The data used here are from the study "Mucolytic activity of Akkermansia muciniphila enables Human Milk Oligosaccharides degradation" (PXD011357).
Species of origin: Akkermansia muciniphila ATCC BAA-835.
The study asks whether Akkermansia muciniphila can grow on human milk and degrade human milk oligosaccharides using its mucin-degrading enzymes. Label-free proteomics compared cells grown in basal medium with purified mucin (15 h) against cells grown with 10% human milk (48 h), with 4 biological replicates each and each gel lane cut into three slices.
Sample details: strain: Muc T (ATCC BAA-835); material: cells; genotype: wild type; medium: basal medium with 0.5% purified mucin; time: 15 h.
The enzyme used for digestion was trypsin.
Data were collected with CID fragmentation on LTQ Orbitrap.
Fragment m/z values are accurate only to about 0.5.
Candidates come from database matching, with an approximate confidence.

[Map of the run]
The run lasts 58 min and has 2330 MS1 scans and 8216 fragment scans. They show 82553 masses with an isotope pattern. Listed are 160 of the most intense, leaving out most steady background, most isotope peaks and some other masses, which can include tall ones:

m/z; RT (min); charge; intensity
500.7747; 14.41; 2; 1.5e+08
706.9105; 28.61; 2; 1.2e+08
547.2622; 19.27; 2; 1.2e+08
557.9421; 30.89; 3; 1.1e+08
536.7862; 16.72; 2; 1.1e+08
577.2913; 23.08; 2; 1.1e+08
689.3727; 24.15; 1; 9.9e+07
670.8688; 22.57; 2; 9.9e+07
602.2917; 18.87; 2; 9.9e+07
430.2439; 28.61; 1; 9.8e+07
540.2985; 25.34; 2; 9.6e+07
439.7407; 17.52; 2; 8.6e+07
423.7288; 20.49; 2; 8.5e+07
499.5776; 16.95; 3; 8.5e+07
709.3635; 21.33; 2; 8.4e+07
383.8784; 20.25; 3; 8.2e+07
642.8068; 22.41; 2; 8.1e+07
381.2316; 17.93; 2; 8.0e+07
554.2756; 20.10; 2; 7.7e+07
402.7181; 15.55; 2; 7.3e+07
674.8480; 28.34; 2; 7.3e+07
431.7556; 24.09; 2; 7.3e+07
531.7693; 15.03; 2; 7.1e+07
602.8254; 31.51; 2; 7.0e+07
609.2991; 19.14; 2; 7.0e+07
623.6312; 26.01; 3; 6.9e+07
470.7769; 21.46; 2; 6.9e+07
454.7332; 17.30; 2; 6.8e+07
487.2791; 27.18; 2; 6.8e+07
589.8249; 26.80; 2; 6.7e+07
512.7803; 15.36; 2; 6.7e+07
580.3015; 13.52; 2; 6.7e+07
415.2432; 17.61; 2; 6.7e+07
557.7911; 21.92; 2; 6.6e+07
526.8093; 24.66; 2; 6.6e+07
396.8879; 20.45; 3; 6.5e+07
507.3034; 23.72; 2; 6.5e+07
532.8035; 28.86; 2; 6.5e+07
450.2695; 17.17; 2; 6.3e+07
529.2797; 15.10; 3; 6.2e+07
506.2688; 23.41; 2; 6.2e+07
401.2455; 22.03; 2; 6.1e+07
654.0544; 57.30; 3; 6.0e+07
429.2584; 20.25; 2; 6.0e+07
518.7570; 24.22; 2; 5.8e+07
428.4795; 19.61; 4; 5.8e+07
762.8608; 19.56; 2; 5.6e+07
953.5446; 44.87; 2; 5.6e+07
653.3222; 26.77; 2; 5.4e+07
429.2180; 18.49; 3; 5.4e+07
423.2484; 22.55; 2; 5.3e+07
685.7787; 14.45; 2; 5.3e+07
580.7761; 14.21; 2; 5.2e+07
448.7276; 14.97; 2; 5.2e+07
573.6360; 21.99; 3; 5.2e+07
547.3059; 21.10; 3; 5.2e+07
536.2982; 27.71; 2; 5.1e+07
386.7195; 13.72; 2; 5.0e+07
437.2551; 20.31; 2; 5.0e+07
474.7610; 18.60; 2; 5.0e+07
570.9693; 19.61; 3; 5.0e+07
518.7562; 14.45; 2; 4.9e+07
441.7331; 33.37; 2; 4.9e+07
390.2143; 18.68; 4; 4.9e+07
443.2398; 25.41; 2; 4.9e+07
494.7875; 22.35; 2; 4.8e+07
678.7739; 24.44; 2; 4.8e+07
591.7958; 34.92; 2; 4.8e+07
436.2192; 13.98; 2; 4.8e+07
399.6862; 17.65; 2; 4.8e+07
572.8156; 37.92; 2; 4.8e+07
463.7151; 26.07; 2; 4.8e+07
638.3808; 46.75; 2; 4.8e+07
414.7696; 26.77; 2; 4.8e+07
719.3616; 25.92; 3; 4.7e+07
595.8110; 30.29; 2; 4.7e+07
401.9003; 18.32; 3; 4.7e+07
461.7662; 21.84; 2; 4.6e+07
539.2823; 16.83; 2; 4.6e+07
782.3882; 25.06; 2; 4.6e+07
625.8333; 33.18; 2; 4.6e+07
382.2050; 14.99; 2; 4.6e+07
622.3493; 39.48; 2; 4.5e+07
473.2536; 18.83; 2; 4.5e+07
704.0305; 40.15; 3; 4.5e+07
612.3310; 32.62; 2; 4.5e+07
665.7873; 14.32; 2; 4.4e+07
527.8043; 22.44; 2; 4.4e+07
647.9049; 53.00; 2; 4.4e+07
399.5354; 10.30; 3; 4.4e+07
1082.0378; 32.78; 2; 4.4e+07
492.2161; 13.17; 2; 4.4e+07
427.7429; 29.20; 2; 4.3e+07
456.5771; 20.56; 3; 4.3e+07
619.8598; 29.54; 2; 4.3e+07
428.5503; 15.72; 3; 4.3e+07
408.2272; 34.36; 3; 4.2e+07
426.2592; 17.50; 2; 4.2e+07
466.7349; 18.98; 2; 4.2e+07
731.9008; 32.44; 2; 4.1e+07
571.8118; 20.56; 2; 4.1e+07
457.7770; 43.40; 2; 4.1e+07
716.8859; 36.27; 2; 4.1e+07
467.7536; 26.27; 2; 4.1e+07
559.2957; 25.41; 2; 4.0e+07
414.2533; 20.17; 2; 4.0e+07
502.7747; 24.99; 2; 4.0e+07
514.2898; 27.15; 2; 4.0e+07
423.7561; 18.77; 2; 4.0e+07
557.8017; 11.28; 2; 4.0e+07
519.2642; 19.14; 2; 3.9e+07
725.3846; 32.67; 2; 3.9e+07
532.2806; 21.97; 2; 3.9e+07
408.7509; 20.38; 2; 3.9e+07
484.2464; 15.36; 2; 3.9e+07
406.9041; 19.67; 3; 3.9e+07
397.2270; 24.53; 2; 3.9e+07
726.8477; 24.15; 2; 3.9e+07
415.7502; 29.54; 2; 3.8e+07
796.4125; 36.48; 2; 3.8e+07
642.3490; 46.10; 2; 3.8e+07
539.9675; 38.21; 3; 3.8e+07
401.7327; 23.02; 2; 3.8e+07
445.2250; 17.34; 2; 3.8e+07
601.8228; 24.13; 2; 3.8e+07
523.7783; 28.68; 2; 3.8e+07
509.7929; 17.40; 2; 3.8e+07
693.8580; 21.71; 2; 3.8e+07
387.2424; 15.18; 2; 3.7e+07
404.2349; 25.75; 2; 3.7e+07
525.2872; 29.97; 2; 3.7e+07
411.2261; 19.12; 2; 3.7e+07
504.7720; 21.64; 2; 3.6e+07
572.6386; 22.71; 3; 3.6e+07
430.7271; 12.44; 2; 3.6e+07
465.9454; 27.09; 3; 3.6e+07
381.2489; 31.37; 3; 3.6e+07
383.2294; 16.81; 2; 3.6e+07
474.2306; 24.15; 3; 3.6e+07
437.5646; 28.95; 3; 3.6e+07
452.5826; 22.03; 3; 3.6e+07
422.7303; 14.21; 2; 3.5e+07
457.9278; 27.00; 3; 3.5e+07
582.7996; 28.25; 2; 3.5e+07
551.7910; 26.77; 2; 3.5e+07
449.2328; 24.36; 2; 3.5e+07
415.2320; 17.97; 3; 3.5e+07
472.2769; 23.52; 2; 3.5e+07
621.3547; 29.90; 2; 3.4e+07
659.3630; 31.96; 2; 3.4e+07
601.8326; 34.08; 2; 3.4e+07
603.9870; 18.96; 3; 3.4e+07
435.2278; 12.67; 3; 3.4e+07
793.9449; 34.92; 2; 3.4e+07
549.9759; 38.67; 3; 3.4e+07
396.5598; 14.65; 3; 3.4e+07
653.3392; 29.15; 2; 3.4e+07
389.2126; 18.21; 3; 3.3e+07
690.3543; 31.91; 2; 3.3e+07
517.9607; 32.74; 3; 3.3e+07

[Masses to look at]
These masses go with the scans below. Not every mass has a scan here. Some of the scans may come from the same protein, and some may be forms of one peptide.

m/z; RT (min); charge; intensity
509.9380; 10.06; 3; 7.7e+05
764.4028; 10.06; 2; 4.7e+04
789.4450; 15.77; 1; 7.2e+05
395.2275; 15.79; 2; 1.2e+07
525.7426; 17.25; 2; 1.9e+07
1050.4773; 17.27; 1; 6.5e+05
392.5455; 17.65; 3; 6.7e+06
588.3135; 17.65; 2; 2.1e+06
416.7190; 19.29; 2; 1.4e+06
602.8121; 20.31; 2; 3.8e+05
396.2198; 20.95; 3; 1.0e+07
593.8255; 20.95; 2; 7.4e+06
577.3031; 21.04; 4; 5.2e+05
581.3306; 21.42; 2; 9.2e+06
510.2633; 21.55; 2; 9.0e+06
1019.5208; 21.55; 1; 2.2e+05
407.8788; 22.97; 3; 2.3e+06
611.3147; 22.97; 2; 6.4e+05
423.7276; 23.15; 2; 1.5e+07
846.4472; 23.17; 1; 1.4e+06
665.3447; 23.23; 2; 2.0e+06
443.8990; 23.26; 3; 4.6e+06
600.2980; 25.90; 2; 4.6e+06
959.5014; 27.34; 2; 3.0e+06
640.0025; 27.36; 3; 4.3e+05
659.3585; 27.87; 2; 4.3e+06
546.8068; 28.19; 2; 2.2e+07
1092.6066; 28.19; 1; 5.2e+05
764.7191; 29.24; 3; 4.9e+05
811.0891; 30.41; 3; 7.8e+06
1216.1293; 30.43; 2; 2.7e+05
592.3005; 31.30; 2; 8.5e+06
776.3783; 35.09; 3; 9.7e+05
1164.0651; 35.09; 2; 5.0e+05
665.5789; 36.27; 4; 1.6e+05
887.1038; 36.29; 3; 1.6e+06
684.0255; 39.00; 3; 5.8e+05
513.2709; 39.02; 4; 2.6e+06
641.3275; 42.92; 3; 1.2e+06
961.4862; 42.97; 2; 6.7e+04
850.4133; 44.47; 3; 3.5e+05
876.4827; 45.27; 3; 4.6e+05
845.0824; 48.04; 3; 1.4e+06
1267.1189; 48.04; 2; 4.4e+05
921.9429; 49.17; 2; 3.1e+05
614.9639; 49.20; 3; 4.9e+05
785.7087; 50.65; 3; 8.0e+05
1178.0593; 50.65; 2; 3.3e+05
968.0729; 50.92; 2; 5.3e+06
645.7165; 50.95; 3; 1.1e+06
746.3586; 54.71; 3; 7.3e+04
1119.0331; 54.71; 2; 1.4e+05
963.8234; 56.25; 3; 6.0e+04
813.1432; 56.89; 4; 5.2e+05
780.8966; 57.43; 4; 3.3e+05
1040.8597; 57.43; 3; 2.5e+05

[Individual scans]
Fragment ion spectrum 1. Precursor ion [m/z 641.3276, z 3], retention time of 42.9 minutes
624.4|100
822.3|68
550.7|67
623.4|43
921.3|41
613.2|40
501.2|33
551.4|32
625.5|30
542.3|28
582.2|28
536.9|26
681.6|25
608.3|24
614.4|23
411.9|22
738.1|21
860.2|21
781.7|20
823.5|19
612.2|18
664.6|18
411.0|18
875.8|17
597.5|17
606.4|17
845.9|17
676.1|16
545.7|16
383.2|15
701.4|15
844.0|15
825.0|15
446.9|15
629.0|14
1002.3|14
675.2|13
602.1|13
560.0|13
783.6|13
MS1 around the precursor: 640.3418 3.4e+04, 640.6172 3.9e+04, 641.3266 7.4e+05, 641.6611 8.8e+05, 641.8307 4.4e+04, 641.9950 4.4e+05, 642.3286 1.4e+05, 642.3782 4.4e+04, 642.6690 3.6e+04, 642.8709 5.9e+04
Interpreted peaks:
- y6, 675.2
- y7 +F, 822.3
- y7++, 411.9
- y8 +V, 921.3
- b9++, 501.2
- b10++ +V, 550.7
- b11++ +F, 624.4
- b15++, 860.2
- y7 13C, 823.5
Putative peptide: TERPGFVDVVFDINEGK
Match confidence: 90%
Source protein: Outer membrane protein assembly factor BamA (Amuc_1053, B2UQZ4)

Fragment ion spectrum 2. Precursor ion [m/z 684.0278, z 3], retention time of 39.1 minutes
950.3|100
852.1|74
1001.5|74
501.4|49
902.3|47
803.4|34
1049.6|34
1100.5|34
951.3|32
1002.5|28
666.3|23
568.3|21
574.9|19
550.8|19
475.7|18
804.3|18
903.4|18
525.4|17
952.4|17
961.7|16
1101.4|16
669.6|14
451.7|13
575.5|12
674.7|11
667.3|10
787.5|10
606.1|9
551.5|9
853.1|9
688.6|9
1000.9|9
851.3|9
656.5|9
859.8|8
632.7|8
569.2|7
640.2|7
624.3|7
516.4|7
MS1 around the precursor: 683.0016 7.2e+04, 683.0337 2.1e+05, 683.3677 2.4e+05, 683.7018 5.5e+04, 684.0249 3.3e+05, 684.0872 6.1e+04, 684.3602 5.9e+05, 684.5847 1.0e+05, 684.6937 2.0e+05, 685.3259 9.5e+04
Against scan 1, the neutral mass is about 128.10 Da heavier. Recurring here: that scan's b9++, b10++, b11++ and b15++. Moved by the same mass, divided by the ion's charge: that scan's y6 to 803.4 (y7 here), y7 to 950.3 (y8 here), y7++ to 475.7 (y8++ here), y8 to 1049.6 (y9 here).
Interpreted peaks:
- y7, 803.4
- y8 +F, 950.3
- y8++, 475.7
- y9 +V, 1049.6
- y9++, 525.4
- y10++ +V, 574.9
- y11++ +D, 632.7
- b7, 787.5
- b8 +D, 902.3
- b8++, 451.7
- b9 +V, 1001.5
- b9++, 501.4
- b10 +V, 1100.5
- b10++, 550.8
- b11++ +F, 624.3
- b15++, 859.8
- y9-H2O++, 516.4
- y7 13C, 804.3
- b8 13C, 903.4
- y8 13C, 951.3
- b9 13C, 1002.5
- b10 13C, 1101.4
Putative peptide: TERPGFVDVVFDINEGKK
Match confidence: 99%
Source protein: Outer membrane protein assembly factor BamA (Amuc_1053, B2UQZ4)

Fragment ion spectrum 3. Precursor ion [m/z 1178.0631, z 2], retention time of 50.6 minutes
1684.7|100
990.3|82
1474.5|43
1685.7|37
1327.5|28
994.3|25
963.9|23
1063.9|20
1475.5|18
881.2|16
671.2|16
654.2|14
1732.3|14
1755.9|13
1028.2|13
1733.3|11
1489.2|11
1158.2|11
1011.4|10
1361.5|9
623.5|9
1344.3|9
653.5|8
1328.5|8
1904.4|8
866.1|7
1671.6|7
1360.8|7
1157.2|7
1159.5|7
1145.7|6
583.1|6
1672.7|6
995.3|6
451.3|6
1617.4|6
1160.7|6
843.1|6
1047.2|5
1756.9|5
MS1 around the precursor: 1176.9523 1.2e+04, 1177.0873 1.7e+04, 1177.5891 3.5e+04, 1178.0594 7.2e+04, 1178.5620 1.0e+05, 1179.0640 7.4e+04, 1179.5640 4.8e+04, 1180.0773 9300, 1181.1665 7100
Interpreted peaks:
- y3 +YLR, 451.3
- y7, 866.1
- y8 +Q, 994.3
- y10 +FW, 1327.5
- y11 +F, 1474.5
- y13 +PI, 1684.7
- y13++, 843.1
- y14 +A, 1755.9
- y16++ +GN, 963.9
- y18++ +AE, 1063.9
- b7, 671.2
- b9 +PI, 881.2
- b12 +FFW, 1361.5
- b14 +QQ, 1617.4
- b6-NH3, 583.1
- b7-NH3, 654.2
- b10-NH3, 1011.4
- b11-H2O, 1157.2
- b11-NH3, 1158.2
- b12-NH3, 1344.3
- b10 or y17++, 1028.2
- y8 13C, 995.3
- y10 13C, 1328.5
- y11 13C, 1475.5
- y13 13C, 1685.7
- y14 13C, 1756.9
Putative peptide: IDAEGNAPIFFWQQDGDYLR
Match confidence: 99%
Source protein: Outer membrane protein assembly factor BamA (Amuc_1053, B2UQZ4)

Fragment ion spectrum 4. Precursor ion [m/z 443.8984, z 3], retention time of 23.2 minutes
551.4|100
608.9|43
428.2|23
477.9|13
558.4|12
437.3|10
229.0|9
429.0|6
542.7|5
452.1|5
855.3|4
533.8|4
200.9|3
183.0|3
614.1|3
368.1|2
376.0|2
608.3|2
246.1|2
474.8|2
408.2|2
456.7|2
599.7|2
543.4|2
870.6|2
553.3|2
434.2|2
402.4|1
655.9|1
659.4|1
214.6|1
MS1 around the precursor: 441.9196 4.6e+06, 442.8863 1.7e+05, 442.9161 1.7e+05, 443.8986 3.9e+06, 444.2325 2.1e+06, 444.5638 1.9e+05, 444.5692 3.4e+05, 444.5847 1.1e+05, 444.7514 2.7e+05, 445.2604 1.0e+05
Interpreted peaks:
- y8, 855.3
- y8++, 428.2
- y9++ +V, 477.9
- y10++ +F, 551.4
- y10+++, 368.1
- y11++ +D, 608.9
- b2 +ID, 229.0
- b3 +F, 376.0
Putative peptide: IDFVGNEHISAK
Match confidence: 90%
Source protein: Outer membrane protein assembly factor BamA (Amuc_1053, B2UQZ4)

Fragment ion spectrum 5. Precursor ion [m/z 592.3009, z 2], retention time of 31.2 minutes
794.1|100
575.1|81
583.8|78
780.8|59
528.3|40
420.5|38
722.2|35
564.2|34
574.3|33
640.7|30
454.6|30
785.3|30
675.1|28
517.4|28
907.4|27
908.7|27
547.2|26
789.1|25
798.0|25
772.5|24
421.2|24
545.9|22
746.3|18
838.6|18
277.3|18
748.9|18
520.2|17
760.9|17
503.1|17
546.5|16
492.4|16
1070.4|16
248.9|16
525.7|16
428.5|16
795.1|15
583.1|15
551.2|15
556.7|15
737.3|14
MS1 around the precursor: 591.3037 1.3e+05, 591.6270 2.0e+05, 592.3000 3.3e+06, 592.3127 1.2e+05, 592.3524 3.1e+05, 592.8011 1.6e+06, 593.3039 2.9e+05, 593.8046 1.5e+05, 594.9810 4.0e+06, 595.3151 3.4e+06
Interpreted peaks:
- y3 +NMR, 420.5
- y6 +GPY, 737.3
- y7 +G, 794.1
- y8 +L, 907.4
- y8++, 454.6
- y9 +Y, 1070.4
- b2 +LY, 277.3
- precursor-H2O++, 583.8
- y7 13C, 795.1
Putative peptide: LYLGGPYNMR
Match confidence: 98%
Source protein: Outer membrane protein assembly factor BamA (Amuc_1053, B2UQZ4)

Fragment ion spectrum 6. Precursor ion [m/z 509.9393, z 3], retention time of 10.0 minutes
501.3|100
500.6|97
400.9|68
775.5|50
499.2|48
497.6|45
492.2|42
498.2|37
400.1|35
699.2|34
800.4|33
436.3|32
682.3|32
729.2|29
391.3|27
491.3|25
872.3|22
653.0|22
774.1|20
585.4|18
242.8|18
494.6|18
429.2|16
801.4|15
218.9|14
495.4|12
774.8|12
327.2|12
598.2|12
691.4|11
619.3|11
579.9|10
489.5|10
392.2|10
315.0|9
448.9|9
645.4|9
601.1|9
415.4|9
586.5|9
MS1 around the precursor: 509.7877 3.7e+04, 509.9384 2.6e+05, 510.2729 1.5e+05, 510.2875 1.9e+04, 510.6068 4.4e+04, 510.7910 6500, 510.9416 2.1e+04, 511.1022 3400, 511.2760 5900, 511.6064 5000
Interpreted peaks:
- y3 +PAK, 315.0
- y8++, 400.1
- y11++ +ETE, 579.9
- b4, 499.2
- b6 +TE, 729.2
- b7++ +Q, 429.2
- b8-H2O++, 448.9
- b13-H2O++, 682.3
- b13++ or y13-H2O++, 691.4
Putative peptide: KLQETEQGTPTPAK
Match confidence: 90%
Source protein: Transporter, hydrophobe/amphiphile efflux-1 (HAE1) family (Amuc_0220, B2UMB4)

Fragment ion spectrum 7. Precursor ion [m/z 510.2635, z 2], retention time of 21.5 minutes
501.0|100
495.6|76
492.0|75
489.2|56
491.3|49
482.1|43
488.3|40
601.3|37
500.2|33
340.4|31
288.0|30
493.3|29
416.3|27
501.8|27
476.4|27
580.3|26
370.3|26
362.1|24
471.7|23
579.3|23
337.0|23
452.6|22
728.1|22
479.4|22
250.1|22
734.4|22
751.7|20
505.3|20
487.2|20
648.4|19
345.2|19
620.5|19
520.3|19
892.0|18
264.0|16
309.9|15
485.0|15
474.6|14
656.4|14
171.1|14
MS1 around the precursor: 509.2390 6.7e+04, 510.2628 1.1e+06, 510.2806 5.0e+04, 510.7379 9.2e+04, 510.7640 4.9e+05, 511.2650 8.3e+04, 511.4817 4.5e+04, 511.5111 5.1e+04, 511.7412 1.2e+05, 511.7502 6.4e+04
Interpreted peaks:
- y2 +IR, 288.0
- y4 +TM, 520.3
- y6 +DV, 734.4
- b2 +VA, 171.1
- b5 +DDV, 500.2
- b6 +T, 601.3
- b5-H2O, 482.1
- precursor-H2O++, 501.0
Putative peptide: VADDVTMIR
Match confidence: 99%
Source protein: Outer membrane protein assembly factor BamA (Amuc_1053, B2UQZ4)

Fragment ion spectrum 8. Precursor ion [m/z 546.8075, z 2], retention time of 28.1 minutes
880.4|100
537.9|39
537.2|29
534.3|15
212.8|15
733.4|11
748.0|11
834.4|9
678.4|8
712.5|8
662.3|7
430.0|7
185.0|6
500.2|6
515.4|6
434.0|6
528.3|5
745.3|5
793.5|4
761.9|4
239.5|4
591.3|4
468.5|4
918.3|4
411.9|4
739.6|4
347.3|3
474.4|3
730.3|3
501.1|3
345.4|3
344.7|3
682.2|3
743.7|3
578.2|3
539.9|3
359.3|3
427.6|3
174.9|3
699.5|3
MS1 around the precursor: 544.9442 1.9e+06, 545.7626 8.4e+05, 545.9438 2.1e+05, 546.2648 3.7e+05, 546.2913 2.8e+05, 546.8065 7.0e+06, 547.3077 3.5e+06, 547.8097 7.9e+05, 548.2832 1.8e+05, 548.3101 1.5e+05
Interpreted peaks:
- y1 +R, 174.9
- y5, 515.4
- y6 +Y, 678.4
- y7 +D, 793.5
- y8 +S, 880.4
- b2 +IV, 212.8
- b5 +SDY, 578.2
- b9, 918.3
- b7-H2O, 730.3
- a2, 185.0
- precursor-H2O++, 537.9
Putative peptide: IVSDYGIGLR
Match confidence: 99%
Source protein: Outer membrane protein assembly factor BamA (Amuc_1053, B2UQZ4)

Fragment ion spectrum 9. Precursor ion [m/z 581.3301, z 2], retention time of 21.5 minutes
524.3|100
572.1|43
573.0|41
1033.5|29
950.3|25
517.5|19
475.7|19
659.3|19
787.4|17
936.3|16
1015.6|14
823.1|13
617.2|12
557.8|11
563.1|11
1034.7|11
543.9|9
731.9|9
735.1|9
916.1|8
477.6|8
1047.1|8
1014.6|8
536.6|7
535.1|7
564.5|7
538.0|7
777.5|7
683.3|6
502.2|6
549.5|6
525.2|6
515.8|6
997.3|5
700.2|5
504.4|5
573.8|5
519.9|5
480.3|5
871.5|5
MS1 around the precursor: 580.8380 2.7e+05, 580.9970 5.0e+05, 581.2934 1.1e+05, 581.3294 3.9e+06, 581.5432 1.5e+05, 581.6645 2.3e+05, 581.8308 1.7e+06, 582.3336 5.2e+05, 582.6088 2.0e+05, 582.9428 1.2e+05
Interpreted peaks:
- y4, 524.3
- y7 +GEL, 823.1
- y8 +I, 936.3
- y9 +P, 1033.5
- y9++, 517.5
- b9, 1015.6
- precursor-H2O++, 572.1
- y9 13C, 1034.7
Putative peptide: KPIGELDYVK
Match confidence: 99%
Source protein: Outer membrane protein assembly factor BamA (Amuc_1053, B2UQZ4)

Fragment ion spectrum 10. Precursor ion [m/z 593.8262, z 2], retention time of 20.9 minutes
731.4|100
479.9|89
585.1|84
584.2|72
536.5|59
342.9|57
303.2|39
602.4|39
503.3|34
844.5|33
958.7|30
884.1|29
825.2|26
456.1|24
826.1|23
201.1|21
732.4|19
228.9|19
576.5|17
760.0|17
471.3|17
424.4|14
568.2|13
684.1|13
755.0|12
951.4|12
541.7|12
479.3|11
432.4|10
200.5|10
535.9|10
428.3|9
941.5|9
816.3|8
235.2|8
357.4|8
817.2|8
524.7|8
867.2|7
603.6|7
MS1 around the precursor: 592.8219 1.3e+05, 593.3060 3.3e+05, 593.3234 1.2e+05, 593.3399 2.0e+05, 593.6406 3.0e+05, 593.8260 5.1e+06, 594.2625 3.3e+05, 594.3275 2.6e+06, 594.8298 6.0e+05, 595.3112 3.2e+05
Interpreted peaks:
- y2 +KR, 303.2
- y4 +AE, 503.3
- y5 +V, 602.4
- y6 +E, 731.4
- y7 +I, 844.5
- y8 +N, 958.7
- y8++, 479.9
- y9++ +I, 536.5
- b2 +DI, 228.9
- b3 +N, 342.9
- b4 +I, 456.1
- b6 +EV, 684.1
- b8 +AE, 884.1
- b5-NH3, 568.2
- b8-NH3, 867.2
- a2, 201.1
- a4, 428.3
- y6 13C, 732.4
Putative peptide: DINIEVAEKR
Match confidence: 99%
Source protein: Outer membrane protein assembly factor BamA (Amuc_1053, B2UQZ4)

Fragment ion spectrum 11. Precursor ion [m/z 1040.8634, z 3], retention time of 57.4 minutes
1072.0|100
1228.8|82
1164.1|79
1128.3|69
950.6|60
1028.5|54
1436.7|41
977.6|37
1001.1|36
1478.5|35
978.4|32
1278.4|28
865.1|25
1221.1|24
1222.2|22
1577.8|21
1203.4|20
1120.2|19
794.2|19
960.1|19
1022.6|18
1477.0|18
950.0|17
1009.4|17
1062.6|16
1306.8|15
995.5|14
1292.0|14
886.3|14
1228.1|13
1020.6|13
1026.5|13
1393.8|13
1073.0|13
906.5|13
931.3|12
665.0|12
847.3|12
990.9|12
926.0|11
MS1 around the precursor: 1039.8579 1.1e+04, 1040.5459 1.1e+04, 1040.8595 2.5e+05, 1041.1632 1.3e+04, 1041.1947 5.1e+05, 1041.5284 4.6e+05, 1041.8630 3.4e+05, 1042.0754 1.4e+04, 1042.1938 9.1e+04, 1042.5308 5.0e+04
Interpreted peaks:
- y9, 931.3
- y10 +P, 1028.5
- y17++, 886.3
- y19++ +GA, 950.6
- y20++ +T, 1001.1
- y22++ +AA, 1072.0
- y23++ +I, 1128.3
- y25++ +EA, 1228.8
- y29++, 1436.7
- b6, 665.0
- b8 +EA, 865.1
- b11 +IAA, 1120.2
- b13 +TG, 1278.4
- b15 +AE, 1478.5
- b20++, 990.9
- b8-H2O, 847.3
- b9-H2O, 960.1
- b12-H2O, 1203.4
- y8 or b7, 794.2
- y24++ or b23++, 1164.1
Putative peptide: FTDSDVEAIAATGAEVAFLALPHGVAASYAR
Match confidence: 90%
Source protein: N-acetyl-gamma-glutamyl-phosphate reductase (argC, B2UKZ6)

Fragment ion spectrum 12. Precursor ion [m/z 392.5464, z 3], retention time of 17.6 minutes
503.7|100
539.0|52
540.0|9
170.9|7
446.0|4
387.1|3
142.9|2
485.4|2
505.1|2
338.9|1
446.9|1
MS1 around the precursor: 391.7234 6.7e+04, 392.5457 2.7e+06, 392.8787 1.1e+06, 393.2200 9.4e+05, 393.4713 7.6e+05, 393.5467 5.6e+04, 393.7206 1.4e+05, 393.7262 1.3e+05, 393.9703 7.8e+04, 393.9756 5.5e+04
Interpreted peaks:
- y7++, 446.0
- y8++ +D, 503.7
- y9++ +A, 539.0
- a2, 142.9
Putative peptide: VADDVTMIRR
Match confidence: 90%
Source protein: Outer membrane protein assembly factor BamA (Amuc_1053, B2UQZ4)

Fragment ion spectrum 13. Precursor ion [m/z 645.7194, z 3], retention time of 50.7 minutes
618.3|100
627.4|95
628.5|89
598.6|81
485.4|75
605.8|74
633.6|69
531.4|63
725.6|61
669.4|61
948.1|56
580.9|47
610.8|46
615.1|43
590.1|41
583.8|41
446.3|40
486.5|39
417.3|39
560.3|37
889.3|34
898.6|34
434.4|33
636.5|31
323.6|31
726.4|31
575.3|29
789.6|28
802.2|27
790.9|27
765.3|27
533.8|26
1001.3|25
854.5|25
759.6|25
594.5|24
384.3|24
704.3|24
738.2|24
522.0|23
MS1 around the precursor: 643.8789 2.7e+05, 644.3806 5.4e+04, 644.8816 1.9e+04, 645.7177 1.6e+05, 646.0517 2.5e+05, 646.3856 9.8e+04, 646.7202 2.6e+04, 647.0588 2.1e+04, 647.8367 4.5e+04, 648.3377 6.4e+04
Interpreted peaks:
- y4, 485.4
- y5 +I, 598.6
- y6 +A, 669.4
- y16++, 854.5
Putative peptide: LNLPIGPLAVDYAIPIQK
Match confidence: 90%
Source protein: Outer membrane protein assembly factor BamA (Amuc_1053, B2UQZ4)

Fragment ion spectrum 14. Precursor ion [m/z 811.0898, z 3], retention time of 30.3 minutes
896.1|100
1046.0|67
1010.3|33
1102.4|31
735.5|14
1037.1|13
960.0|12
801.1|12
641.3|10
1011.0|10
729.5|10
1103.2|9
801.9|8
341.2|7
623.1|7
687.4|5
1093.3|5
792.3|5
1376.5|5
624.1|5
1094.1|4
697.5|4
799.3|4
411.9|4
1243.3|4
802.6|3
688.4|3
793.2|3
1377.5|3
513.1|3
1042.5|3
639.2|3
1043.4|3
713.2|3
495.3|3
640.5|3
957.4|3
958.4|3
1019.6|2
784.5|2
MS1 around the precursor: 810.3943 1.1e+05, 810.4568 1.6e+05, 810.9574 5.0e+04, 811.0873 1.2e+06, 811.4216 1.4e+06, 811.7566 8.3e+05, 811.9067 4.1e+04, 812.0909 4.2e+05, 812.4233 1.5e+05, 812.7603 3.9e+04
Interpreted peaks:
- y17++, 960.0
- y18++ +T, 1010.3
- y19++ +A, 1046.0
- y20++ +L, 1102.4
- y20+++, 735.5
- b3 +NLL, 341.2
- b5 +AT, 513.1
- b6 +Q, 641.3
- y19-H2O++, 1037.1
- b6-H2O, 623.1
- y16++ or b9, 896.1
Putative peptide: NLLATQPGTSYSPEVVNKDLER
Match confidence: 90%
Source protein: Outer membrane protein assembly factor BamA (Amuc_1053, B2UQZ4)

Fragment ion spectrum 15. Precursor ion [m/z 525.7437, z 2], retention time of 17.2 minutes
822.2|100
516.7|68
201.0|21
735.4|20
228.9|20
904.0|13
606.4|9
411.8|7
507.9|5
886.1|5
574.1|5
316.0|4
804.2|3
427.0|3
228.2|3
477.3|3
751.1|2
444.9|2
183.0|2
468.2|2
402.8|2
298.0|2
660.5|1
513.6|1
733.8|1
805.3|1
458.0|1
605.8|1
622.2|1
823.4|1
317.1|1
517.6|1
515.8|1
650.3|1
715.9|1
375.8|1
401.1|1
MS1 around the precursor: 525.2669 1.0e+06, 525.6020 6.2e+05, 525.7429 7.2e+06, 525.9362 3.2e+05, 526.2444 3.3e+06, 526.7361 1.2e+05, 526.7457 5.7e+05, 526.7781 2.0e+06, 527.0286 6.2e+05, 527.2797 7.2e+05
Interpreted peaks:
- y4, 477.3
- y5 +E, 606.4
- y6 +E, 735.4
- y7 +S, 822.2
- y7++, 411.8
- b2 +DL, 228.9
- b3 +S, 316.0
- b4 +E, 444.9
- b5 +E, 574.1
- b8 +C[Carbamidomethyl]GL, 904.0
- y7-H2O, 804.2
- b4-H2O, 427.0
- b8-H2O, 886.1
- a2, 201.0
- precursor-H2O++, 516.7
Putative peptide: DLSEEC[Carbamidomethyl]GLK
Match confidence: 99%
Source protein: Outer membrane protein assembly factor BamA (Amuc_1053, B2UQZ4)

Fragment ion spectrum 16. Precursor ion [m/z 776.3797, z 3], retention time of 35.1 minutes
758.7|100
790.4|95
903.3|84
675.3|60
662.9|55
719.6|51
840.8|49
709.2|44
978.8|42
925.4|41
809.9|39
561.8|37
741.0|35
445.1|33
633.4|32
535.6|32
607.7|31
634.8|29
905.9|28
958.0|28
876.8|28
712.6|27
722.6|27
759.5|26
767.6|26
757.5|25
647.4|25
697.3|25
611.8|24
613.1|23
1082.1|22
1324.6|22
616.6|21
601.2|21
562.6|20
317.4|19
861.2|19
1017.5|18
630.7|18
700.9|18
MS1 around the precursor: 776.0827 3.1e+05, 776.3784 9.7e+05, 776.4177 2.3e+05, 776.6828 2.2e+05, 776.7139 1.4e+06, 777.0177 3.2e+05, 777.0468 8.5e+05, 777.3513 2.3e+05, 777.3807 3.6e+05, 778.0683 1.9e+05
Interpreted peaks:
- y6, 675.3
- y7 +D, 790.4
- y8++ +V, 445.1
- y15++, 809.9
- y18++ +PLQ, 978.8
- b10++, 561.8
- b13++ +MNA, 719.6
- y14-H2O++, 757.5
- b20-H2O++, 1082.1
- b6 or y13++, 709.2
Putative peptide: QELPLQSNDPMNAVDLDTAQK
Match confidence: 90%
Source protein: Outer membrane protein assembly factor BamA (Amuc_1053, B2UQZ4)

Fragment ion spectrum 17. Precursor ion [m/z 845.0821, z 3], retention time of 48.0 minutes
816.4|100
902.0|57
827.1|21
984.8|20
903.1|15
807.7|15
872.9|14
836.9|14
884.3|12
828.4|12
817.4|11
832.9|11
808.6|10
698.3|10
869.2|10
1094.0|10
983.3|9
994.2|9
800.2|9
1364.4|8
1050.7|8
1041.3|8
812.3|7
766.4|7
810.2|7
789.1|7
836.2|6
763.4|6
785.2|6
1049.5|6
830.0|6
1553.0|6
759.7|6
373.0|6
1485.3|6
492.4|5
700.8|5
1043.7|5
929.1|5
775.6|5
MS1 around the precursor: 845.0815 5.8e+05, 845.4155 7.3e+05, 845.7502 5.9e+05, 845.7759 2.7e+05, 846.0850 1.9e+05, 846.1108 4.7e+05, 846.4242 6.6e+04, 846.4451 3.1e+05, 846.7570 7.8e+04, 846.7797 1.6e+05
Interpreted peaks:
- y7, 812.3
- y8 +G, 869.2
- y9 +N, 983.3
- y12 +SMY, 1364.4
- y15++ +PGL, 816.4
- y16++ +I, 872.9
- y18++ +EL, 994.2
- y20++ +AQ, 1094.0
- b15++, 832.9
- b19++, 1050.7
- y18-H2O++, 984.8
- y15-NH3++ or y15-H2O++, 807.7
Putative peptide: VFTAQELIPGLSMYNGDTYSAQK
Match confidence: 90%
Source protein: Outer membrane protein assembly factor BamA (Amuc_1053, B2UQZ4)

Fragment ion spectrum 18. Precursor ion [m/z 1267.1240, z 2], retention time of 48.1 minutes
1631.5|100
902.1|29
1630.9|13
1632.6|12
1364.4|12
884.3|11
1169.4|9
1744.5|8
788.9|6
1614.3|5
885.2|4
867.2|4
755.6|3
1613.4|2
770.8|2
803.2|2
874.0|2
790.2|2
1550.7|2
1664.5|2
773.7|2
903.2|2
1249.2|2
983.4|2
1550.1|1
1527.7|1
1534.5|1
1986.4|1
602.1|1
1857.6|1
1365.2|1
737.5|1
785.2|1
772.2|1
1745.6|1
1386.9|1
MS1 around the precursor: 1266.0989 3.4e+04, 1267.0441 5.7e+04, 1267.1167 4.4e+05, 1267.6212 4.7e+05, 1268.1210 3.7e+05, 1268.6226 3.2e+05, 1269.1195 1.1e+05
Interpreted peaks:
- y12, 1364.4
- y15 +PGL, 1631.5
- y16 +I, 1744.5
- b7, 788.9
- b8 +I, 902.1
- b11 +PGL, 1169.4
- y15-H2O, 1613.4
- y15-NH3, 1614.3
- b7-NH3, 772.2
- b8-H2O, 884.3
- b8 13C, 903.2
- y12 13C, 1365.2
- y15 13C, 1632.6
- y16 13C, 1745.6
Putative peptide: VFTAQELIPGLSMYNGDTYSAQK
Match confidence: 90%
Source protein: Outer membrane protein assembly factor BamA (Amuc_1053, B2UQZ4)

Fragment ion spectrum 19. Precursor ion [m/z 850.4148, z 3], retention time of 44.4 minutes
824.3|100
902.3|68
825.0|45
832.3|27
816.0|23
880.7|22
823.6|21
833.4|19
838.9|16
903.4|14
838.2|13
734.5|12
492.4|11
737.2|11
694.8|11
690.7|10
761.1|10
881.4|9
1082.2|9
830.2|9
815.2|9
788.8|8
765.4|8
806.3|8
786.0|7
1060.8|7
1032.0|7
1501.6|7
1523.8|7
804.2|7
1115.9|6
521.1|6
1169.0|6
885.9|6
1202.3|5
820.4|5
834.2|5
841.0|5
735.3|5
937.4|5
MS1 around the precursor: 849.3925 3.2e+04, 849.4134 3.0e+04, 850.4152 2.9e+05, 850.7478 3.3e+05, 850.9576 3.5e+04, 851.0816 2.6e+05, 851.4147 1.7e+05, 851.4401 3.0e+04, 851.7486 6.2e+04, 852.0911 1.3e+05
Against scan 17, the neutral mass is about 16.00 Da heavier. Moved by the same mass, divided by the ion's charge: that scan's b15++ to 841.0, y15++ to 824.3, y16++ to 880.7.
Interpreted peaks:
- y9++, 492.4
- y12++ +SM[Oxidation]Y, 690.7
- y15++ +PGL, 824.3
- y16++ +I, 880.7
- y17++ +L, 937.4
- b8, 902.3
- b15++, 841.0
- b22++, 1202.3
- b8 13C, 903.4
Putative peptide: VFTAQELIPGLSM[Oxidation]YNGDTYSAQK
Match confidence: 60%
Source protein: Outer membrane protein assembly factor BamA (Amuc_1053, B2UQZ4), if the peptide is right

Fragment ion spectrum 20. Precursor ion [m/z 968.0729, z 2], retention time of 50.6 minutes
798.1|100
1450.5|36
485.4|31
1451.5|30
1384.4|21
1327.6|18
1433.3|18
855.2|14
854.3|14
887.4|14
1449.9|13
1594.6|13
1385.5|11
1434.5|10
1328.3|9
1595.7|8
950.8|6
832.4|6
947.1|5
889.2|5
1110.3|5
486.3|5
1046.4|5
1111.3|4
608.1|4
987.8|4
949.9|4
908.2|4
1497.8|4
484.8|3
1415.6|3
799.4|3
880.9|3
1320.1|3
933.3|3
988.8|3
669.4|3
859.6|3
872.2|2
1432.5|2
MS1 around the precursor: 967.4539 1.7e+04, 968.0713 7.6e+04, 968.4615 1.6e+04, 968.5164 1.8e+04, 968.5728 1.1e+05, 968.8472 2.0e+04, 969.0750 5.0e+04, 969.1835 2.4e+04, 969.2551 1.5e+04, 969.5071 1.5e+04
Same neutral mass as scan 13, at another charge and at about the same time. The peaks in common include that scan's y4, y6 and y16++.
Interpreted peaks:
- y4, 485.4
- y6 +AI, 669.4
- y7 +Y, 832.4
- y8 +D, 947.1
- y9 +V, 1046.4
- y12 +PLA, 1327.6
- y13 +G, 1384.4
- y14 +I, 1497.8
- y15 +P, 1594.6
- y15++, 798.1
- y16++ +L, 854.3
- b6, 608.1
- b9 +PLA, 889.2
- b14, 1450.5
- b9-NH3, 872.2
- b14-H2O, 1432.5
- y4 13C, 486.3
- y13 13C, 1385.5
- b14 13C, 1451.5
- y15 13C, 1595.7
Putative peptide: LNLPIGPLAVDYAIPIQK
Match confidence: 99%
Source protein: Outer membrane protein assembly factor BamA (Amuc_1053, B2UQZ4)

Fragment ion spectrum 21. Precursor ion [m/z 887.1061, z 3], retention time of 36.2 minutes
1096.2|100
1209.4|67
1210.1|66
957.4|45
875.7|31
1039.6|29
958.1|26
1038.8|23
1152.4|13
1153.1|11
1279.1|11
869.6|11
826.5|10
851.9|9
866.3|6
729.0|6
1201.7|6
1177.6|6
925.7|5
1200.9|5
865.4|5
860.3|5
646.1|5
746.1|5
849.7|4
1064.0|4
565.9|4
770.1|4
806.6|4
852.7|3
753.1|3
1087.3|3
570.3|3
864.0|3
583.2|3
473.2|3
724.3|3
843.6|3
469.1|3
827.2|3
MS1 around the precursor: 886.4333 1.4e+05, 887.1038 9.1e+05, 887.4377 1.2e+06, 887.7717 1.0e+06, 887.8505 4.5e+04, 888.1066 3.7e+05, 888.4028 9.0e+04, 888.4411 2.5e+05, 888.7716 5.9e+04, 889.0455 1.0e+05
Interpreted peaks:
- y12++, 646.1
- y14++ +VD, 753.1
- y15++ +M[Oxidation], 826.5
- y17++ +FD, 957.4
- y18++ +Y, 1038.8
- y19++ +N, 1096.2
- y21++ +NL, 1209.4
- b4, 469.1
- b5 +N, 583.2
- y20++ or b21-H2O++, 1152.4
Putative peptide: LQNLNYFDM[Oxidation]VDVAQVGSTRPGYR
Match confidence: 90%
Source protein: Outer membrane protein assembly factor BamA (Amuc_1053, B2UQZ4)

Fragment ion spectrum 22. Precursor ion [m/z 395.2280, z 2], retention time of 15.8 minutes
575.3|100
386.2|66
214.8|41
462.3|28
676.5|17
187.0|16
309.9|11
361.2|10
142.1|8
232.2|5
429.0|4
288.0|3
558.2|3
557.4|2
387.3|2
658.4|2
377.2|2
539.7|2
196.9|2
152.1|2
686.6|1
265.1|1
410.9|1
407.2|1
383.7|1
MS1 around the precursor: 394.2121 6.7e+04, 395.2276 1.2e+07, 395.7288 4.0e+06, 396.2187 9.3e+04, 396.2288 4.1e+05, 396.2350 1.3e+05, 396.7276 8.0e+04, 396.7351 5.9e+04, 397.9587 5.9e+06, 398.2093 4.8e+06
Interpreted peaks:
- y2 +GR, 232.2
- y3 +E, 361.2
- y4 +T, 462.3
- y5 +L, 575.3
- y5++, 288.0
- y6 +T, 676.5
- b2 +IT, 214.8
- y5-H2O, 557.4
- y6-H2O, 658.4
- a2, 187.0
- precursor-H2O++, 386.2
Putative peptide: ITLTEGR
Match confidence: 99%
Source protein: Outer membrane protein assembly factor BamA (Amuc_1053, B2UQZ4)

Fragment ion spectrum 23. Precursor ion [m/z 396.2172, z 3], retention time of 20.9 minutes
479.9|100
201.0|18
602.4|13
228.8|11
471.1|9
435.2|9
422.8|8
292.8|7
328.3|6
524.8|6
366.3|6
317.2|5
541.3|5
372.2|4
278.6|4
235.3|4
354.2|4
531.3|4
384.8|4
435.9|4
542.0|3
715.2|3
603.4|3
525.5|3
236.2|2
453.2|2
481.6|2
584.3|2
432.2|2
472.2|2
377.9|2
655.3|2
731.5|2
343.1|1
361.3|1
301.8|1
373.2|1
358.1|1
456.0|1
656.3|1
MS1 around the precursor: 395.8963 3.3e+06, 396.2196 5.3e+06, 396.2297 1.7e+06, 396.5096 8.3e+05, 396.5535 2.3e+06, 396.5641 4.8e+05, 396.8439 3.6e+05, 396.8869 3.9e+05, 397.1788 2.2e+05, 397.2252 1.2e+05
Interpreted peaks:
- y3 +EKR, 432.2
- y5 +VA, 602.4
- y6++ +E, 366.3
- y7++ +I, 422.8
- y8++ +N, 479.9
- a2, 201.0
- b4++ or b2, 228.8
- y8-H2O++ or y8-NH3++, 471.1
- y5 13C, 603.4
Putative peptide: DINIEVAEKR
Match confidence: 90%
Source protein: Outer membrane protein assembly factor BamA (Amuc_1053, B2UQZ4)

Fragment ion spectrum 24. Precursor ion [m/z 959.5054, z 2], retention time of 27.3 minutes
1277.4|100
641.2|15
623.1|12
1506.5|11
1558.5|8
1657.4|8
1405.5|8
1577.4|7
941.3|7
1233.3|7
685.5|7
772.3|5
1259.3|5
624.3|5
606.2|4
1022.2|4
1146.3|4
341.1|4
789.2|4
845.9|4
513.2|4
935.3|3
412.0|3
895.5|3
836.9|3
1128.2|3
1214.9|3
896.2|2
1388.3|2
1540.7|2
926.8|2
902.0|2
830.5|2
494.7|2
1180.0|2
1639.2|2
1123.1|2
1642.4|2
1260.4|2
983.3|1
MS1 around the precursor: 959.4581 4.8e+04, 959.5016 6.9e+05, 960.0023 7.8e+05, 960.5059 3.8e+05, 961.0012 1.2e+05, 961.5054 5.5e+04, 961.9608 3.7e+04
Against scan 14, this peptide measures about 513.25 Da lighter. Recurring here: that scan's b3, b5 and b6. Moved by the same mass, divided by the ion's charge: scan 14's y19++ to 789.2 (y15++ here), y20++ to 845.9 (y16++ here).
Interpreted peaks:
- y7, 772.3
- y8 +Y, 935.3
- y9 +S, 1022.2
- y12 +PGT, 1277.4
- y13 +Q, 1405.5
- y14 +T, 1506.5
- y15 +A, 1577.4
- y15++, 789.2
- y16++ +L, 845.9
- b3 +NLL, 341.1
- b4 +A, 412.0
- b5 +T, 513.2
- b6 +Q, 641.2
- b9 +PGT, 896.2
- b10 +S, 983.3
- b11 +Y, 1146.3
- b12 +S, 1233.3
- b15 +PEV, 1558.5
- y12-H2O, 1259.3
- y16-H2O++, 836.9
- b6-H2O, 623.1
- b11-H2O, 1128.2
- b15-H2O, 1540.7
Putative peptide: NLLATQPGTSYSPEVVNK
Match confidence: 99%
Source protein: Outer membrane protein assembly factor BamA (Amuc_1053, B2UQZ4)

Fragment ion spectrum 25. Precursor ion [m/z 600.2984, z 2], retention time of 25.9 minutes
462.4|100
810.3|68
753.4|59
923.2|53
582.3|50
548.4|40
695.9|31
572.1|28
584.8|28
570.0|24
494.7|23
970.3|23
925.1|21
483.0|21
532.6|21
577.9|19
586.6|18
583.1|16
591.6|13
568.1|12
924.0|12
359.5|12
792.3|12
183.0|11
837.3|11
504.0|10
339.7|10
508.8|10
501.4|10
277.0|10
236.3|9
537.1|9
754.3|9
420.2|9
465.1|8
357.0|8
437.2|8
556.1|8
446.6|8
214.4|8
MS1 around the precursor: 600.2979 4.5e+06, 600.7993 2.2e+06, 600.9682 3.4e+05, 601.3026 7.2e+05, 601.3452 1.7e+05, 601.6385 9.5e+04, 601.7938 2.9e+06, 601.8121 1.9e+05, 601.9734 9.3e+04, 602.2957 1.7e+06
Relative to scan 5, the neutral mass is about 16.00 Da heavier. Shared peaks include scan 5's b2. Shifted by that mass, divided by the ion's charge: scan 5's y6 to 753.4, y7 to 810.3, y8 to 923.2, y8++ to 462.4.
Interpreted peaks:
- y5, 695.9
- y6 +G, 753.4
- y7 +G, 810.3
- y8 +L, 923.2
- y8++, 462.4
- b2 +LY, 277.0
- y6 13C, 754.3
Putative peptide: LYLGGPYNM[Oxidation]R
Match confidence: 90%
Source protein: Outer membrane protein assembly factor BamA (Amuc_1053, B2UQZ4)

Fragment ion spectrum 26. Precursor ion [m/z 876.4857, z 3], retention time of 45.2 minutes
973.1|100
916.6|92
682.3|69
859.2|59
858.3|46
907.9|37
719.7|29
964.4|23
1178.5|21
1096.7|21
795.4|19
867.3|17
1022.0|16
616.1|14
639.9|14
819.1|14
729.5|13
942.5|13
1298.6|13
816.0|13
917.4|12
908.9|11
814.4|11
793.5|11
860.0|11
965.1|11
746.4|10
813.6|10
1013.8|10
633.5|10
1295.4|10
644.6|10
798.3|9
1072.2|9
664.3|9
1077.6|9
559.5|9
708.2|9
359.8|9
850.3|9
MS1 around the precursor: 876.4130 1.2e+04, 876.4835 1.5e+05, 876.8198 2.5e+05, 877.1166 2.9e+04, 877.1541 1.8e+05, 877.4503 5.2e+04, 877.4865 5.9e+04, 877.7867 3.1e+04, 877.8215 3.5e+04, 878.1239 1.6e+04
Interpreted peaks:
- y6, 682.3
- y7 +I, 795.4
- b13, 1298.6
- b18++, 916.6
- b19++ +I, 973.1
- b20++ +P, 1022.0
- y6-H2O, 664.3
- b17-H2O++, 858.3
- b18-H2O++, 907.9
- b19-H2O++, 964.4
- b17++ or b9-H2O, 867.3
Putative peptide: VIGVAFQGLNNANNTGYVIPTPVIR
Match confidence: 60%
Source protein: 2-alkenal reductase (Amuc_0669, B2UPX1), if the peptide is right

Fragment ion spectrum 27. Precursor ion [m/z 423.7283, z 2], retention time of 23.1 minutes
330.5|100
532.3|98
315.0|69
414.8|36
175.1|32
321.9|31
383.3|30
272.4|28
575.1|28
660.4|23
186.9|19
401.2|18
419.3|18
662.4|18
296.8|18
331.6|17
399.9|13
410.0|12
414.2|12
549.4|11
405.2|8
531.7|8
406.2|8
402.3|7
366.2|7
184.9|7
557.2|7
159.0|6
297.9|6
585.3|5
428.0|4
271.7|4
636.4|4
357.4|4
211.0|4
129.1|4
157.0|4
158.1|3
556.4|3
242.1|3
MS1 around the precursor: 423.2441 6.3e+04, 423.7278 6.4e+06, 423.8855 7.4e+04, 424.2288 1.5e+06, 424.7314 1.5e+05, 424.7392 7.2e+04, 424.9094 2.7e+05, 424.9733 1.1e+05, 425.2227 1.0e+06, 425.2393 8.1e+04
Interpreted peaks:
- y1 +R, 175.1
- y2 +P, 272.4
- y3 +F, 419.3
- y4 +I, 532.3
- y5 +Q, 660.4
- y5++, 330.5
- y6++ +A, 366.2
- b2 +DA, 186.9
- b3 +Q, 315.0
- b4 +I, 428.0
- b5 +F, 575.1
- y1-H2O, 157.0
- y3-H2O, 401.2
- b5-H2O, 557.2
- a2, 159.0
- precursor-H2O++, 414.8
Putative peptide: DAQIFPR
Match confidence: 99%
Source protein: Outer membrane protein assembly factor BamA (Amuc_1053, B2UQZ4)

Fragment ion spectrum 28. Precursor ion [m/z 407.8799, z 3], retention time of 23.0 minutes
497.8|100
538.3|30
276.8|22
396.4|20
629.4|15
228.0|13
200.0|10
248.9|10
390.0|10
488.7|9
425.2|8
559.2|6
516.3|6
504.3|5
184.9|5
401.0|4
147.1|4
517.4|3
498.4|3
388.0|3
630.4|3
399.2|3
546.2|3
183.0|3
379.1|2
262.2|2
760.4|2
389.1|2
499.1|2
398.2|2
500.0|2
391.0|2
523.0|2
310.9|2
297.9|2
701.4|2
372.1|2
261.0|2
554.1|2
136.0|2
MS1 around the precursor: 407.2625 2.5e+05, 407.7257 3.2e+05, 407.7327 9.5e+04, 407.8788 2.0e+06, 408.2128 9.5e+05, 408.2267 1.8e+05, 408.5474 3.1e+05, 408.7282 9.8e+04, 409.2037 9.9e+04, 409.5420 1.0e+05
Interpreted peaks:
- y6, 760.4
- y8++ +PH, 497.8
- b2 +NL, 228.0
- y8-H2O++, 488.7
- a2, 200.0
Putative peptide: NLPHLEDEVR
Match confidence: 85%
Source protein: 2-alkenal reductase (Amuc_0669, B2UPX1)

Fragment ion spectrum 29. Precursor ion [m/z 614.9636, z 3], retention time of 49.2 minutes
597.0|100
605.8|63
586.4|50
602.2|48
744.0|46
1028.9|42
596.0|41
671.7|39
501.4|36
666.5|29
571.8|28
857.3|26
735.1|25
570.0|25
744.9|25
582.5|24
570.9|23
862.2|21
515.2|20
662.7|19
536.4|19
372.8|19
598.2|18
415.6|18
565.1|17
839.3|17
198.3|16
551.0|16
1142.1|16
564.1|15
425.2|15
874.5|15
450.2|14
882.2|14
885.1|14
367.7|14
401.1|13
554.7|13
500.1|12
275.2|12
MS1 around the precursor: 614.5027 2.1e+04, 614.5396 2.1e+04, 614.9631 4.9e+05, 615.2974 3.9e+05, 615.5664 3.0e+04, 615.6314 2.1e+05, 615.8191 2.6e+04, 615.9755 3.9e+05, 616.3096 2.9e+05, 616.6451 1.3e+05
Interpreted peaks:
- y3 +YYR, 501.4
- y4 +T, 602.2
- y12++, 744.0
- y14++ +QV, 857.3
- b7++, 415.6
- b9++ +AE, 515.2
- b10++ +L, 571.8
- b12++ +VT, 671.7
Putative peptide: EQVEDDLAELVTYYR
Match confidence: 90%
Source protein: Outer membrane protein assembly factor BamA (Amuc_1053, B2UQZ4)

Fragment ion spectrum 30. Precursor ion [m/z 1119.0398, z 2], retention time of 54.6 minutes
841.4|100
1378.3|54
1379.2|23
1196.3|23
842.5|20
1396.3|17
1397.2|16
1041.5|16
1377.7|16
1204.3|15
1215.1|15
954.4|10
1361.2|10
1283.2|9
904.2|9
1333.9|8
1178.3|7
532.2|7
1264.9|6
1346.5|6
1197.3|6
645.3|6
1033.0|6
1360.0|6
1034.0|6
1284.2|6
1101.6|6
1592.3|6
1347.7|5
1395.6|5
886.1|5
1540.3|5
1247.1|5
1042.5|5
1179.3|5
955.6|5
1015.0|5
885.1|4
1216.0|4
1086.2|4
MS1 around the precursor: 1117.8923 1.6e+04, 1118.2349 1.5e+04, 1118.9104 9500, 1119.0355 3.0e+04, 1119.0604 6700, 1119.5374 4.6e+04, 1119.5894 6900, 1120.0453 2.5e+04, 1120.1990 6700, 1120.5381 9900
Interpreted peaks:
- y4, 532.2
- y5 +I, 645.3
- y7 +PV, 841.4
- y8 +I, 954.4
- y9 +S, 1041.5
- y10 +Y, 1204.3
- y14++, 885.1
- b7, 904.2
- b9 +EY, 1196.3
- b10 +S, 1283.2
- b11 +I, 1396.3
- b7-H2O, 886.1
- b9-H2O, 1178.3
- b11-H2O, 1378.3
- y7 13C, 842.5
- y9 13C, 1042.5
- b9 13C, 1197.3
- b10 13C, 1284.2
- b11-H2O 13C, 1379.2
- b11 13C, 1397.2
Putative peptide: SSFFC[Carbamidomethyl]QFEYSIPVIEEVR
Match confidence: 90%
Source protein: Outer membrane protein assembly factor BamA (Amuc_1053, B2UQZ4)

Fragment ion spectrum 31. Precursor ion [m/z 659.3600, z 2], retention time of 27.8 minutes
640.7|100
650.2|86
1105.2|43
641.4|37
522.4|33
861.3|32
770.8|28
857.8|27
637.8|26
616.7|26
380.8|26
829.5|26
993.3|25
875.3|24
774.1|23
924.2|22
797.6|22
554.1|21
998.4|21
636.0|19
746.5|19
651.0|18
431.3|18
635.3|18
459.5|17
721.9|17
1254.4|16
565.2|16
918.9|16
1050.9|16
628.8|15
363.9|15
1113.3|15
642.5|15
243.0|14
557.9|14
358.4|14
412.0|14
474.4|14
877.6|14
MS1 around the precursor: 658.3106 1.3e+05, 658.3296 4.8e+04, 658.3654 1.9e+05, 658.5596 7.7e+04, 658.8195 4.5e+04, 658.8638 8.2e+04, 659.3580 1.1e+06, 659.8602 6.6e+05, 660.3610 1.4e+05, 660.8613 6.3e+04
Interpreted peaks:
- y7, 774.1
- y8 +S, 861.3
- y8++, 431.3
- y10 +LM, 1105.2
- precursor-H2O++, 650.2
Putative peptide: VILMSAEDNVVK
Match confidence: 90%
Source protein: N-acetyl-gamma-glutamyl-phosphate reductase (argC, B2UKZ6)

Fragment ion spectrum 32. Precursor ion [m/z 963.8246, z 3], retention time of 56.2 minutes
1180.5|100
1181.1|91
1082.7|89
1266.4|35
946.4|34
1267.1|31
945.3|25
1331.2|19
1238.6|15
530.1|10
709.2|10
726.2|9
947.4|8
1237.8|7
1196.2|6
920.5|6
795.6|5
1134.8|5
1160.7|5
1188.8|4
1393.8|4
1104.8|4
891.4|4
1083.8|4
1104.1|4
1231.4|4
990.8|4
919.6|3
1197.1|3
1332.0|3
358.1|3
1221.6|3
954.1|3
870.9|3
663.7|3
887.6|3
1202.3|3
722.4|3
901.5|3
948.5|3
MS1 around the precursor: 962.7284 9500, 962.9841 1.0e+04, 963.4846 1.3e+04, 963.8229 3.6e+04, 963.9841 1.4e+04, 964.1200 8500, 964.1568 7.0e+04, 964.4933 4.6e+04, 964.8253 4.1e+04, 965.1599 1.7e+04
Interpreted peaks:
- y11++, 663.7
- y19++, 1082.7
- y21++ +PV, 1180.5
- y22++ +D, 1238.6
- y23++ +G, 1266.4
- y24++ +E, 1331.2
- b3 +NNE, 358.1
- b5 +GD, 530.1
- b7 +PV, 726.2
- b17++, 901.5
- b7-NH3, 709.2
Putative peptide: NNEGDPVPLDSVINVTHGWAPEFLIR
Match confidence: 90%
Source protein: Transporter, hydrophobe/amphiphile efflux-1 (HAE1) family (Amuc_0220, B2UMB4)

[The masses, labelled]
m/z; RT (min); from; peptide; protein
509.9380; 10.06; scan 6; KLQETEQGTPTPAK; Transporter, hydrophobe/amphiphile efflux-1 (HAE1) family (B2UMB4)
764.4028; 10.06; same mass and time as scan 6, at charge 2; KLQETEQGTPTPAK; Transporter, hydrophobe/amphiphile efflux-1 (HAE1) family (B2UMB4)
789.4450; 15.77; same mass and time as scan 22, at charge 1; ITLTEGR; Outer membrane protein assembly factor BamA (B2UQZ4)
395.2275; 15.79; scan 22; ITLTEGR; Outer membrane protein assembly factor BamA (B2UQZ4)
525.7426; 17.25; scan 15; DLSEEC[Carbamidomethyl]GLK; Outer membrane protein assembly factor BamA (B2UQZ4)
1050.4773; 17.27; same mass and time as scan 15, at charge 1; DLSEEC[Carbamidomethyl]GLK; Outer membrane protein assembly factor BamA (B2UQZ4)
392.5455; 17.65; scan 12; VADDVTMIRR; Outer membrane protein assembly factor BamA (B2UQZ4)
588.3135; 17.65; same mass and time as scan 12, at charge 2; VADDVTMIRR; Outer membrane protein assembly factor BamA (B2UQZ4)
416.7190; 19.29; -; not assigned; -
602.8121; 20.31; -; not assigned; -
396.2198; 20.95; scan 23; DINIEVAEKR; Outer membrane protein assembly factor BamA (B2UQZ4)
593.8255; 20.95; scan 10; DINIEVAEKR; Outer membrane protein assembly factor BamA (B2UQZ4)
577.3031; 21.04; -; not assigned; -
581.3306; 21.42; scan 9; KPIGELDYVK; Outer membrane protein assembly factor BamA (B2UQZ4)
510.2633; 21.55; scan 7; VADDVTMIR; Outer membrane protein assembly factor BamA (B2UQZ4)
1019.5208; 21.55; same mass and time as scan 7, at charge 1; VADDVTMIR; Outer membrane protein assembly factor BamA (B2UQZ4)
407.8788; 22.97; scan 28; NLPHLEDEVR; 2-alkenal reductase (B2UPX1)
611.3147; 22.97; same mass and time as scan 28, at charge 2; NLPHLEDEVR; 2-alkenal reductase (B2UPX1)
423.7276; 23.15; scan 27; DAQIFPR; Outer membrane protein assembly factor BamA (B2UQZ4)
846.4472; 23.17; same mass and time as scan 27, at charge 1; DAQIFPR; Outer membrane protein assembly factor BamA (B2UQZ4)
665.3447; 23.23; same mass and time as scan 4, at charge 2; IDFVGNEHISAK; Outer membrane protein assembly factor BamA (B2UQZ4)
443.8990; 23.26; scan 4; IDFVGNEHISAK; Outer membrane protein assembly factor BamA (B2UQZ4)
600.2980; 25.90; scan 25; LYLGGPYNM[Oxidation]R; Outer membrane protein assembly factor BamA (B2UQZ4)
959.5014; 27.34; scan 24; NLLATQPGTSYSPEVVNK; Outer membrane protein assembly factor BamA (B2UQZ4)
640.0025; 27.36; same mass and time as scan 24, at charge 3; NLLATQPGTSYSPEVVNK; Outer membrane protein assembly factor BamA (B2UQZ4)
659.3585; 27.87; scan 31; VILMSAEDNVVK; argC
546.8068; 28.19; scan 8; IVSDYGIGLR; Outer membrane protein assembly factor BamA (B2UQZ4)
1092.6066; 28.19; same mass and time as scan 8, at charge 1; IVSDYGIGLR; Outer membrane protein assembly factor BamA (B2UQZ4)
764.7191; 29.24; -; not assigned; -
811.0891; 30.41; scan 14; NLLATQPGTSYSPEVVNKDLER; Outer membrane protein assembly factor BamA (B2UQZ4)
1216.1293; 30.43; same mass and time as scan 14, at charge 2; NLLATQPGTSYSPEVVNKDLER; Outer membrane protein assembly factor BamA (B2UQZ4)
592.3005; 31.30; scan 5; LYLGGPYNMR; Outer membrane protein assembly factor BamA (B2UQZ4)
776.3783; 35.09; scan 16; QELPLQSNDPMNAVDLDTAQK; Outer membrane protein assembly factor BamA (B2UQZ4)
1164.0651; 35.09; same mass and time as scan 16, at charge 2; QELPLQSNDPMNAVDLDTAQK; Outer membrane protein assembly factor BamA (B2UQZ4)
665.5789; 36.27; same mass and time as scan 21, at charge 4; LQNLNYFDM[Oxidation]VDVAQVGSTRPGYR; Outer membrane protein assembly factor BamA (B2UQZ4)
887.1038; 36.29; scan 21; LQNLNYFDM[Oxidation]VDVAQVGSTRPGYR; Outer membrane protein assembly factor BamA (B2UQZ4)
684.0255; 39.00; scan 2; TERPGFVDVVFDINEGKK; Outer membrane protein assembly factor BamA (B2UQZ4)
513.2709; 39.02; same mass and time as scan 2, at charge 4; TERPGFVDVVFDINEGKK; Outer membrane protein assembly factor BamA (B2UQZ4)
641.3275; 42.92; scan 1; TERPGFVDVVFDINEGK; Outer membrane protein assembly factor BamA (B2UQZ4)
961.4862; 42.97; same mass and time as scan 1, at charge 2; TERPGFVDVVFDINEGK; Outer membrane protein assembly factor BamA (B2UQZ4)
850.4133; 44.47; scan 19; VFTAQELIPGLSM[Oxidation]YNGDTYSAQK (uncertain); Outer membrane protein assembly factor BamA (B2UQZ4), if the peptide is right
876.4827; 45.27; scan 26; VIGVAFQGLNNANNTGYVIPTPVIR (uncertain); 2-alkenal reductase (B2UPX1), if the peptide is right
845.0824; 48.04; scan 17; VFTAQELIPGLSMYNGDTYSAQK; Outer membrane protein assembly factor BamA (B2UQZ4)
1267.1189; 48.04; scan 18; VFTAQELIPGLSMYNGDTYSAQK; Outer membrane protein assembly factor BamA (B2UQZ4)
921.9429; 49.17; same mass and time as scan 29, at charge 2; EQVEDDLAELVTYYR; Outer membrane protein assembly factor BamA (B2UQZ4)
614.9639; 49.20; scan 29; EQVEDDLAELVTYYR; Outer membrane protein assembly factor BamA (B2UQZ4)
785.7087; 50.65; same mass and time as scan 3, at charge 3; IDAEGNAPIFFWQQDGDYLR; Outer membrane protein assembly factor BamA (B2UQZ4)
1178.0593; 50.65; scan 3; IDAEGNAPIFFWQQDGDYLR; Outer membrane protein assembly factor BamA (B2UQZ4)
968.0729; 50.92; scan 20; LNLPIGPLAVDYAIPIQK; Outer membrane protein assembly factor BamA (B2UQZ4)
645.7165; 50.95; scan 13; LNLPIGPLAVDYAIPIQK; Outer membrane protein assembly factor BamA (B2UQZ4)
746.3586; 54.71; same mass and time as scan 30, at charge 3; SSFFC[Carbamidomethyl]QFEYSIPVIEEVR; Outer membrane protein assembly factor BamA (B2UQZ4)
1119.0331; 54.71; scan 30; SSFFC[Carbamidomethyl]QFEYSIPVIEEVR; Outer membrane protein assembly factor BamA (B2UQZ4)
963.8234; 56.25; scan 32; NNEGDPVPLDSVINVTHGWAPEFLIR; Transporter, hydrophobe/amphiphile efflux-1 (HAE1) family (B2UMB4)
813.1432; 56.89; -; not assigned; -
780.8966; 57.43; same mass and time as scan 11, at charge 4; FTDSDVEAIAATGAEVAFLALPHGVAASYAR; argC
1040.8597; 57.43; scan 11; FTDSDVEAIAATGAEVAFLALPHGVAASYAR; argC

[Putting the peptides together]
- Scans 1, 2, 3, 4, 5, 7, 8, 9, 10, 12, 13, 14, 15, 16, 17, 18, 20, 21, 22, 23, 24, 25, 27, 29 and 30: 21 peptides of Outer membrane protein assembly factor BamA (Amuc_1053, B2UQZ4). These scans cover residues 84-105, 154-162, 200-217, 223-234, 260-274, 303-309, 323-355, 417-437, 439-471, 571-580, 590-609, 622-628, 690-699, 723-740 and 762-789 of its 807 residues. Scan 19 may belong here too.
- Scans 6 and 32: 2 peptides of Transporter, hydrophobe/amphiphile efflux-1 (HAE1) family (Amuc_0220, B2UMB4). These scans cover residues 789-814 and 1040-1053 of its 1056 residues.
- Scans 11 and 31: 2 peptides of N-acetyl-gamma-glutamyl-phosphate reductase (argC, B2UKZ6). These scans cover residues 61-91 and 311-322 of its 347 residues.